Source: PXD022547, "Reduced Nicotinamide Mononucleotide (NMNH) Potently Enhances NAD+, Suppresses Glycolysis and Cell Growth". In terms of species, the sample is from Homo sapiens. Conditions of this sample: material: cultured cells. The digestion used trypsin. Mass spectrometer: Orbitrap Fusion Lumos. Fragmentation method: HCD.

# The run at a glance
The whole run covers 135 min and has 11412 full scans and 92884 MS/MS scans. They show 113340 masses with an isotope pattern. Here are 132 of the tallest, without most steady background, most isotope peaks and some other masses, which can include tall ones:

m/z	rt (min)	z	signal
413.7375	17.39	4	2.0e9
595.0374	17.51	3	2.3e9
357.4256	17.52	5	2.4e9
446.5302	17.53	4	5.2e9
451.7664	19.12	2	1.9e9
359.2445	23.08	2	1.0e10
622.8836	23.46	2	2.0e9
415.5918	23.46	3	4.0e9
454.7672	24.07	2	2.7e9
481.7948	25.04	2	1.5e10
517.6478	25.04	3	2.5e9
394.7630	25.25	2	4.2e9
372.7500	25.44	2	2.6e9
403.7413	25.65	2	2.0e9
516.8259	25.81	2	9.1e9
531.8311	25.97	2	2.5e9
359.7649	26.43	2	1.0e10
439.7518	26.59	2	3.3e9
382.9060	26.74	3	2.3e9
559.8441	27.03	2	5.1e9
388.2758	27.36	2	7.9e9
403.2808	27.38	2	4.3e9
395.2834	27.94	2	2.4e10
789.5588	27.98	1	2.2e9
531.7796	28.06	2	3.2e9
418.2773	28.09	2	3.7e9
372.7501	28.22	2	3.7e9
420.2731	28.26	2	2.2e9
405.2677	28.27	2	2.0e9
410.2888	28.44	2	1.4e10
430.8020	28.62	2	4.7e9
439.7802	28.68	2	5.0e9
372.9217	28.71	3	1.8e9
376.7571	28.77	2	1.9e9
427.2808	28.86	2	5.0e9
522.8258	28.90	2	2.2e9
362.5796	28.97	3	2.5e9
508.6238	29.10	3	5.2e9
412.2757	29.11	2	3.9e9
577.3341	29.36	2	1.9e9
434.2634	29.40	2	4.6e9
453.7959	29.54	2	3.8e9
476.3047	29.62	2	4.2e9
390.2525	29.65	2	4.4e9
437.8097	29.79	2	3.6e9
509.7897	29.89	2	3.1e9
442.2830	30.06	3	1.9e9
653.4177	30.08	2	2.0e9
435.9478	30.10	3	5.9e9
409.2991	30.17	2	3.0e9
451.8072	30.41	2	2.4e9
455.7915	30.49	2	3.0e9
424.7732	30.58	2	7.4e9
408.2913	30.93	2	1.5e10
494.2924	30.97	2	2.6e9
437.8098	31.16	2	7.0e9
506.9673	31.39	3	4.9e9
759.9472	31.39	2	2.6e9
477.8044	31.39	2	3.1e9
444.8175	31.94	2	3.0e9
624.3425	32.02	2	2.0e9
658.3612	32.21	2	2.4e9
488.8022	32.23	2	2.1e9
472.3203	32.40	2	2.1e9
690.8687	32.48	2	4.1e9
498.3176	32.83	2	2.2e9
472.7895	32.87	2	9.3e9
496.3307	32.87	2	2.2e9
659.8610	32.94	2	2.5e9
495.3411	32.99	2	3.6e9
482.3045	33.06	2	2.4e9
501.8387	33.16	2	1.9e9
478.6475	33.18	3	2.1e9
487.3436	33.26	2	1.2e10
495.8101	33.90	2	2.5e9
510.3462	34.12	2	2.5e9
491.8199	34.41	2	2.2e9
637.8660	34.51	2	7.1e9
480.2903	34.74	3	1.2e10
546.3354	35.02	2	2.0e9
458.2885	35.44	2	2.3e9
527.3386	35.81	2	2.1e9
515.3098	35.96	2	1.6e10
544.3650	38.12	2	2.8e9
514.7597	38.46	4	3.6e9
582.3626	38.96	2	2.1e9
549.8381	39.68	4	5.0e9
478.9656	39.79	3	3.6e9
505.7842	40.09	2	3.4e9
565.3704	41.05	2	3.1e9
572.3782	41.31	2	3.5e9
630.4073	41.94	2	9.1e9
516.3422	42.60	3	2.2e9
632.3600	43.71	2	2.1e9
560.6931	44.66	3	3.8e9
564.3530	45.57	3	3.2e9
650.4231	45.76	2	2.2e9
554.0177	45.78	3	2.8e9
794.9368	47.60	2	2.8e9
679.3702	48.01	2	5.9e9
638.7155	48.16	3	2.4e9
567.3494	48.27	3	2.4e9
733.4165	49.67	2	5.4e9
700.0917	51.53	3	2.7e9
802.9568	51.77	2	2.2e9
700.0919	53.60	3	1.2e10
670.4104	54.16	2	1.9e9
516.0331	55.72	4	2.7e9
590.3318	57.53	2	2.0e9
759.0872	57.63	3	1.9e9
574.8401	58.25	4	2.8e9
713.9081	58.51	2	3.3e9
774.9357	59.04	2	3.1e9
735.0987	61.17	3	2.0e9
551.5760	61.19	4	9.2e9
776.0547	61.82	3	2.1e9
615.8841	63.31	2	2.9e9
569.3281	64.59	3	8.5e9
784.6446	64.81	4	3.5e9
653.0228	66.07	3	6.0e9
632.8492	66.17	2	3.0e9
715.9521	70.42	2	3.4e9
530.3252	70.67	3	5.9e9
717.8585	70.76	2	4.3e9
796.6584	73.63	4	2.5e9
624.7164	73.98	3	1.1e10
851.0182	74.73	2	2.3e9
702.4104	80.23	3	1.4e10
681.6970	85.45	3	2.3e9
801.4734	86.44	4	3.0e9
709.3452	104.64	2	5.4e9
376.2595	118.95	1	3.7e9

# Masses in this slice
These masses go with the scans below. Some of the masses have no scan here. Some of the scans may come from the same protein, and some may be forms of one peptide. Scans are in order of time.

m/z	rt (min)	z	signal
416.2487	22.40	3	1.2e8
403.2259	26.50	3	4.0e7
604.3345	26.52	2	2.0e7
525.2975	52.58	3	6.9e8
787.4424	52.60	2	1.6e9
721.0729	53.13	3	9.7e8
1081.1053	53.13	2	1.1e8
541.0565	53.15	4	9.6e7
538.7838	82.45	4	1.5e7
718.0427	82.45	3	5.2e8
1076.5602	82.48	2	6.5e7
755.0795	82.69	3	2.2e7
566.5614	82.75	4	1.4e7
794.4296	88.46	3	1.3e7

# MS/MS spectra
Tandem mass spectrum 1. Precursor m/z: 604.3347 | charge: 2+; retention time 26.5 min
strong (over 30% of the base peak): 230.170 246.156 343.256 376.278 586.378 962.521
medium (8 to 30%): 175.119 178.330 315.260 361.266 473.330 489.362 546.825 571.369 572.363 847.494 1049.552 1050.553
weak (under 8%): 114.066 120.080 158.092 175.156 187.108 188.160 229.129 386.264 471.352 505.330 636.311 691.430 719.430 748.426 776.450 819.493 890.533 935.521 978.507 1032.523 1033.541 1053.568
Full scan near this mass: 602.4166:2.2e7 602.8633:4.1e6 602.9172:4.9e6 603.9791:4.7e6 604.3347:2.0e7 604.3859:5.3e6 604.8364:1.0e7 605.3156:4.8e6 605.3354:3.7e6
Annotation: y1 = 175.119; y2 = 246.156; y6 = 636.311; y8++ = 546.825; b3 = 572.363; b4 = 719.430; b5 = 776.450; b6 = 847.494; b7 = 962.521; b8 = 1033.541; y1-NH3 = 158.092; y2-NH3 = 229.129; a2 = 187.108; a6 = 819.493; immonium F = 120.080; tag ion = 230.170
Candidate peptides:
1. DVK[TMT6plex]FGADAR (0.99)

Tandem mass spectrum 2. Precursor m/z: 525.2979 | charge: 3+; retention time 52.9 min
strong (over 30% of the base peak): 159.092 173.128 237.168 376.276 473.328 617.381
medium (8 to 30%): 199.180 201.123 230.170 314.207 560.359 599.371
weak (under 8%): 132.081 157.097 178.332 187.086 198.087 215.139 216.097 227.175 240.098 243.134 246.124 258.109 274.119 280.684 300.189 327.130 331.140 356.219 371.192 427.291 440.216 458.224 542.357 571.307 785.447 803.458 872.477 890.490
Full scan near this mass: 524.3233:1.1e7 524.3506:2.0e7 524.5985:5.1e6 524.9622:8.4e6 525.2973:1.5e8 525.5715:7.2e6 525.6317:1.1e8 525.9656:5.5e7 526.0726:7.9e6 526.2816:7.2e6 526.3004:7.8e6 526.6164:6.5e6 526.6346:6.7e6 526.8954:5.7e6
Annotation: y1 = 376.276; y2 = 473.328; y2++ = 237.168; y3 = 560.359; y3++ = 280.684; y4 = 617.381; y5 = 803.458; y6 = 890.490; b2 = 201.123; b3 = 314.207; b4 = 427.291; y4-H2O = 599.371; y4-H2O++ = 300.189; y5-H2O = 785.447; y6-H2O = 872.477; a2 = 173.128; internal QS-H2O = 198.087; internal II-CO = 199.180; internal IE-CO = 215.139; internal QS = 216.097; internal II = 227.175; internal EQ-H2O = 240.098; internal IE = 243.134; internal SW-CO = 246.124; internal EQ = 258.109; internal SW = 274.119; internal SWG = 331.140; internal IIE = 356.219; internal IEQ = 371.192; internal IEQS = 458.224; immonium W = 159.092; tag ion = 230.170
Candidate peptides:
1. TVIIEQSWGSPK[TMT6plex] (0.99)

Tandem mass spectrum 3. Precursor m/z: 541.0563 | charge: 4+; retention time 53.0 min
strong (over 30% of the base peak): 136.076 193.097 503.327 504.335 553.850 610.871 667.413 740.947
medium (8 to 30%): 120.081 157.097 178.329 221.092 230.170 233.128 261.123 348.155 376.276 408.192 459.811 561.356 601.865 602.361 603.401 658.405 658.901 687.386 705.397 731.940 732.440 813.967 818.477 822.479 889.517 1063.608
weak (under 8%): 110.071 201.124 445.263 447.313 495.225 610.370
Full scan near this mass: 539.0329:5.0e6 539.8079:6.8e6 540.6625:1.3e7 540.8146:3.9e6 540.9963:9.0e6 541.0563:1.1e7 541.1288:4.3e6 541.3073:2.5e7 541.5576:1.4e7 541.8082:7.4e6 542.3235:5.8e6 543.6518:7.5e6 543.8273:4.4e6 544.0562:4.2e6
Annotation: y1 = 376.276; y2 = 504.335; y3 = 561.356; y4++ = 459.811; y5++ = 503.327; y6++ = 553.850; y7++ = 610.871; y8++ = 667.413; y9++ = 740.947; y10++ = 822.479; b2 = 221.092; y7-H2O++ = 601.865; y7-NH3++ = 602.361; y8-H2O++ = 658.405; y8-NH3++ = 658.901; y9-H2O++ = 731.940; y9-NH3++ = 732.440; y10-NH3++ = 813.967; a2 = 193.097; internal IS = 201.124; internal PY-CO = 233.128; internal PY = 261.123; internal SPY = 348.155; internal PYF = 408.192; internal SPYF = 495.225; immonium F = 120.081; immonium Y = 136.076; tag ion = 230.170
Candidate peptides:
1. GYISPYFINTSK[TMT6plex]GQK[TMT6plex] (0.99)

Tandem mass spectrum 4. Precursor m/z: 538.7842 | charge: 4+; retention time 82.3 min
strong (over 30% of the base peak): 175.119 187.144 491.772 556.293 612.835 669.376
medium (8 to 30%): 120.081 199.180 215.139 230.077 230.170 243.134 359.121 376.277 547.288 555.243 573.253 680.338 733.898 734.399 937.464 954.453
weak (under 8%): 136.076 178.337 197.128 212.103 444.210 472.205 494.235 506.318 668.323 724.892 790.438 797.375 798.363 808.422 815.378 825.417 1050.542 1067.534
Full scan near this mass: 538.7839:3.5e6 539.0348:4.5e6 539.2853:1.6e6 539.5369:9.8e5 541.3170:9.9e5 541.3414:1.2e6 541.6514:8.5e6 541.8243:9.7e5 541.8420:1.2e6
Annotation: y1 = 175.119; y6++ = 491.772; y7++ = 556.293; y8++ = 612.835; y9++ = 669.376; y10++ = 733.898; y11++ = 790.438; b2 = 215.139; b4 = 444.210; b5 = 573.253; b7 = 815.378; y7-H2O++ = 547.288; y10-H2O++ = 724.892; b2-H2O = 197.128; b5-H2O = 555.243; b6-H2O = 668.323; b7-H2O = 797.375; a2 = 187.144; internal ND = 230.077; internal EL = 243.134; internal NDE = 359.121; internal LNDE = 472.205; immonium F = 120.081; tag ion = 230.170; y10++ 13C = 734.399
Candidate peptides:
1. TLNDELEIIEGMK[TMT6plex]FDR (0.99)

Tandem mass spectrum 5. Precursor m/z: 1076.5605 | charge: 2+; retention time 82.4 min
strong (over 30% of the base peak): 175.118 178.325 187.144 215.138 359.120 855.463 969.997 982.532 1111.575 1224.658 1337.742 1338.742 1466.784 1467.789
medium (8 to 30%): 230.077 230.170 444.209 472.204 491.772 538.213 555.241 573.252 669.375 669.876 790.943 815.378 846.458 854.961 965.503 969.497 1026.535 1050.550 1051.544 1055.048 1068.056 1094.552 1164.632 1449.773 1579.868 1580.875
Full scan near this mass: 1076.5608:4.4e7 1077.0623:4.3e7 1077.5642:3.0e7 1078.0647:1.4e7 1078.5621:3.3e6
Same neutral mass as scan 4, at another charge and at about the same time. The peaks in common include that scan's b2, b4, b5, b7, y1 and y9++.
Annotation: y1 = 175.118; y6 = 982.532; y7 = 1111.575; y8 = 1224.658; y9 = 1337.742; y9++ = 669.375; y10 = 1466.784; y11 = 1579.868; y12++ = 854.961; y14++ = 969.497; b2 = 215.138; b4 = 444.209; b5 = 573.252; b7 = 815.378; y6-NH3 = 965.503; y7-NH3 = 1094.552; b5-H2O = 555.241; a2 = 187.144; precursor-NH3++ = 1068.056; internal ND = 230.077; internal NDE = 359.120; internal LNDE = 472.204; tag ion = 230.170; y9++ 13C = 669.876; y12++ 13C = 855.463; y9 13C = 1338.742; y10 13C = 1467.789; y11 13C = 1580.875
Candidate peptides:
1. TLNDELEIIEGMK[TMT6plex]FDR (0.99)

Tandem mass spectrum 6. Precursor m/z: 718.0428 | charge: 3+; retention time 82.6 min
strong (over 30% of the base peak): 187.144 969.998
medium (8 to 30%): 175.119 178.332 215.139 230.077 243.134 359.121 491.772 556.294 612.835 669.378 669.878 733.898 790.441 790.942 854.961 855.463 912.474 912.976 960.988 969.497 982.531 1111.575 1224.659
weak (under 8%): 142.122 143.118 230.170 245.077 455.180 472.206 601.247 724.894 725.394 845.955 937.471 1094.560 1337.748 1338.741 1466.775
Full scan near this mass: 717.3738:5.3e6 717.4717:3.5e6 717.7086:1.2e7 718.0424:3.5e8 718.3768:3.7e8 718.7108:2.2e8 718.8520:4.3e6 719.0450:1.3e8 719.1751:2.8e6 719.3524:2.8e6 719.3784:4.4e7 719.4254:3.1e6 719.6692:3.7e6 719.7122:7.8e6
Same neutral mass as scan 5, in a different charge state and at about the same time. Shared peaks include scan 5's y6, y7, y8, y9, y9++, y10, y12++ and y14++.
Annotation: y1 = 175.119; y6 = 982.531; y6++ = 491.772; y7 = 1111.575; y7++ = 556.294; y8 = 1224.659; y8++ = 612.835; y9 = 1337.748; y9++ = 669.378; y10 = 1466.775; y10++ = 733.898; y11++ = 790.441; y12++ = 854.961; y13++ = 912.474; y14++ = 969.497; b2 = 215.139; y7-NH3 = 1094.560; y10-H2O++ = 724.894; y12-H2O++ = 845.955; y14-NH3++ = 960.988; a2 = 187.144; internal ND = 230.077; internal EL = 243.134; internal DE = 245.077; internal NDE = 359.121; internal LNDE = 472.206; tag ion = 230.170; y9++ 13C = 669.878; y10-H2O++ 13C = 725.394; y11++ 13C = 790.942; y12++ 13C = 855.463; y13++ 13C = 912.976; y14++ 13C = 969.998; y9 13C = 1338.741
Candidate peptides:
1. TLNDELEIIEGMK[TMT6plex]FDR (0.99)

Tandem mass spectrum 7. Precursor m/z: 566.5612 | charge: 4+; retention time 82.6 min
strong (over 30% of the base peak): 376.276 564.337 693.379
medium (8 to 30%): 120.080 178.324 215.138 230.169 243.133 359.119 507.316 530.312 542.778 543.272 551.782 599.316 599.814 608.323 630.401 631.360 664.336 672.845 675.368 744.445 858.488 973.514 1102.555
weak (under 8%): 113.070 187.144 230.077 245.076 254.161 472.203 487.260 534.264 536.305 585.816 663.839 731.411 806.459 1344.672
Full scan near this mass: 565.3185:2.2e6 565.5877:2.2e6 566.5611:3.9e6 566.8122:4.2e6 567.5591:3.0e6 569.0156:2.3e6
Annotation: y1 = 376.276; y2 = 507.316; y2++ = 254.161; y3 = 564.337; y4 = 693.379; y5 = 806.459; b3 = 530.312; b4 = 631.360; b5 = 744.445; b6 = 858.488; b7 = 973.514; b7++ = 487.260; b8 = 1102.555; b8++ = 551.782; b9++ = 608.323; b10 = 1344.672; b10++ = 672.845; y4-H2O = 675.368; b8-H2O++ = 542.778; b8-NH3++ = 543.272; b9-H2O++ = 599.316; b9-NH3++ = 599.814; b10-H2O++ = 663.839; b10-NH3++ = 664.336; internal TL-CO = 187.144; internal TL = 215.138; internal ND = 230.077; internal EL = 243.133; internal DE = 245.076; internal NDE = 359.119; internal LNDE = 472.203; tag ion = 230.169
Candidate peptides:
1. DGK[TMT6plex]TLNDELEIIEGMK[TMT6plex] (0.99)

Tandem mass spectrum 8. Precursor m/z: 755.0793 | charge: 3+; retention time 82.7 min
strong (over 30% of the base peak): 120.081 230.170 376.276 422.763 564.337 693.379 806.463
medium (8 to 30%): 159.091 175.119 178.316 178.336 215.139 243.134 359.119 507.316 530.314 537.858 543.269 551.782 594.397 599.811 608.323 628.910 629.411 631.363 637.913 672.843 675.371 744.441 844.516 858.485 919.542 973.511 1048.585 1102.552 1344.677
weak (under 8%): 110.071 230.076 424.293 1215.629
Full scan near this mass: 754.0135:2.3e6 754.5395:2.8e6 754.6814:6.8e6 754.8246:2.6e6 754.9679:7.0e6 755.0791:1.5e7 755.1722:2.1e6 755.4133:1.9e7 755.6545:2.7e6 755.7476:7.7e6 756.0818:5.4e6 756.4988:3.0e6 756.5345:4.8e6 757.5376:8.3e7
The same neutral mass as scan 7, in a different charge state and at about the same time. Recurring here: scan 7's b9++, b10, b10++, y1, y2, y3, y4 and y5.
Annotation: y1 = 376.276; y2 = 507.316; y3 = 564.337; y4 = 693.379; y5 = 806.463; y6 = 919.542; y7 = 1048.585; b3 = 530.314; b4 = 631.363; b5 = 744.441; b6 = 858.485; b7 = 973.511; b8 = 1102.552; b8++ = 551.782; b9 = 1215.629; b9++ = 608.323; b10 = 1344.677; b10++ = 672.843; y4-H2O = 675.371; b8-NH3++ = 543.269; b9-NH3++ = 599.811; internal TL = 215.139; internal ND = 230.076; internal EL = 243.134; internal NDE = 359.119; tag ion = 230.170
Candidate peptides:
1. DGK[TMT6plex]TLNDELEIIEGMK[TMT6plex] (0.99)

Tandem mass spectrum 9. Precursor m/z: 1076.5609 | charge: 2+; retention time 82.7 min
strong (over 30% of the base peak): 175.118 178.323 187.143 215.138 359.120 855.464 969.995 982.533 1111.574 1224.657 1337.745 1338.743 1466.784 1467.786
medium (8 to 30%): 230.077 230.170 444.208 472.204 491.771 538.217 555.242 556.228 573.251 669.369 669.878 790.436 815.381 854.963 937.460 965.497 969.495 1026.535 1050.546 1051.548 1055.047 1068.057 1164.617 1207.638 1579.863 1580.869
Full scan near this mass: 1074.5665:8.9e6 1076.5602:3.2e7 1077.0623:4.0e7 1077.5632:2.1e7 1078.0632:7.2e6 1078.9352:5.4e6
Same neutral mass as scan 4, in a different charge state and at about the same time. The peaks in common include that scan's b2, b4, b5, b7, y1, y9++ and y11++.
Annotation: y1 = 175.118; y6 = 982.533; y7 = 1111.574; y8 = 1224.657; y9 = 1337.745; y9++ = 669.369; y10 = 1466.784; y11 = 1579.863; y11++ = 790.436; y12++ = 854.963; y14++ = 969.495; b2 = 215.138; b4 = 444.208; b5 = 573.251; b7 = 815.381; y6-NH3 = 965.497; y8-NH3 = 1207.638; b5-H2O = 555.242; b5-NH3 = 556.228; a2 = 187.143; internal ND = 230.077; internal NDE = 359.120; internal LNDE = 472.204; tag ion = 230.170; y12++ 13C = 855.464; y9 13C = 1338.743; y10 13C = 1467.786; y11 13C = 1580.869
Candidate peptides:
1. TLNDELEIIEGMK[TMT6plex]FDR (0.99)

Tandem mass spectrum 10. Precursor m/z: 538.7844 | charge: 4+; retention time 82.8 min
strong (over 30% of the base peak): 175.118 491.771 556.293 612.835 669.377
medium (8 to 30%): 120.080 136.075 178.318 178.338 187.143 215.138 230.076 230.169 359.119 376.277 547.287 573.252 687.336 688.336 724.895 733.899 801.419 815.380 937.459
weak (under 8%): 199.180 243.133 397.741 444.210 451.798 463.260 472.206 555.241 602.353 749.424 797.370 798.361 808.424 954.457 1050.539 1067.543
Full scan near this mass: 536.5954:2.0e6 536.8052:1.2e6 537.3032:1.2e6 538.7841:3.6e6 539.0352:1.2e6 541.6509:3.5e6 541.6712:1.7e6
Same precursor as scan 4. The peaks in common include scan 4's b5, b7, y1, y6++, y7++, y8++, y9++ and y10++.
Annotation: y1 = 175.118; y4++ = 397.741; y5++ = 463.260; y6++ = 491.771; y7++ = 556.293; y8++ = 612.835; y9++ = 669.377; y10++ = 733.899; b2 = 215.138; b4 = 444.210; b5 = 573.252; b7 = 815.380; y7-H2O++ = 547.287; y10-H2O++ = 724.895; b5-H2O = 555.241; b7-H2O = 797.370; a2 = 187.143; internal ND = 230.076; internal EL = 243.133; internal NDE = 359.119; internal LNDE = 472.206; immonium F = 120.080; tag ion = 230.169
Candidate peptides:
1. TLNDELEIIEGMK[TMT6plex]FDR (0.99)

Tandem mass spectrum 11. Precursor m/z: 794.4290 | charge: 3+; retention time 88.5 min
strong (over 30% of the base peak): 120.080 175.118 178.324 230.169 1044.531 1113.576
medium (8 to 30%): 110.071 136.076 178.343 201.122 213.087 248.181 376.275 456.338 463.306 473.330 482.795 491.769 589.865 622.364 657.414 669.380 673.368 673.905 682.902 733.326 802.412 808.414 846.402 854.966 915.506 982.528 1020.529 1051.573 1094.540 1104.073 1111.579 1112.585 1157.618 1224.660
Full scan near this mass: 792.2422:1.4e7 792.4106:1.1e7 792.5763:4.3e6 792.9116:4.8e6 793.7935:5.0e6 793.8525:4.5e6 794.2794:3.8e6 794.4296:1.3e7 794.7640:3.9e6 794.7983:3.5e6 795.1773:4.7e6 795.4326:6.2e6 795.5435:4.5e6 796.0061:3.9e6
Relative to scan 10, the neutral mass is about 229.16 Da heavier. The peaks in common include that scan's y1, y6++ and y9++. Moved by the same mass: that scan's b4 to 673.368, b5 to 802.412, b7 to 1044.531.
Annotation: y1 = 175.118; y6 = 982.528; y6++ = 491.769; y7 = 1111.579; y8 = 1224.660; y9++ = 669.380; y12++ = 854.966; b4 = 673.368; b5 = 802.412; b6 = 915.506; b7 = 1044.531; b8 = 1157.618; b15++ = 1104.073; y7-NH3 = 1094.540; immonium F = 120.080; tag ion = 230.169
Candidate peptides:
1. [TMT6plex]-TLNDELEIIEGMK[TMT6plex]FDR (0.99)

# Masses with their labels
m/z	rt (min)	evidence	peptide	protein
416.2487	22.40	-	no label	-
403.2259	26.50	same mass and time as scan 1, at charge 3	DVK[TMT6plex]FGADAR	HSPD1
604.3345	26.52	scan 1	DVK[TMT6plex]FGADAR	HSPD1
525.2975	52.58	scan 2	TVIIEQSWGSPK[TMT6plex]	HSPD1
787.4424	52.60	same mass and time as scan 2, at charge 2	TVIIEQSWGSPK[TMT6plex]	HSPD1
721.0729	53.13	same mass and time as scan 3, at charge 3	GYISPYFINTSK[TMT6plex]GQK[TMT6plex]	HSPD1
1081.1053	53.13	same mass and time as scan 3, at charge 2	GYISPYFINTSK[TMT6plex]GQK[TMT6plex]	HSPD1
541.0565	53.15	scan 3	GYISPYFINTSK[TMT6plex]GQK[TMT6plex]	HSPD1
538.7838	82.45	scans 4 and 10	TLNDELEIIEGMK[TMT6plex]FDR	HSPD1
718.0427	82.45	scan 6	TLNDELEIIEGMK[TMT6plex]FDR	HSPD1
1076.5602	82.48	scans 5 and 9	TLNDELEIIEGMK[TMT6plex]FDR	HSPD1
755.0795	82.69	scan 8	DGK[TMT6plex]TLNDELEIIEGMK[TMT6plex]	HSPD1
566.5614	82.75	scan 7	DGK[TMT6plex]TLNDELEIIEGMK[TMT6plex]	HSPD1
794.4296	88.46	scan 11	[TMT6plex]-TLNDELEIIEGMK[TMT6plex]FDR	HSPD1

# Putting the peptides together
- Scans 1, 2, 3, 4, 5, 6, 7, 8, 9, 10 and 11: 5 peptides of 60 kDa heat shock protein, mitochondrial (HSPD1, P10809). These scans cover residues 29-37, 61-72 and 203-236 of its 573 residues.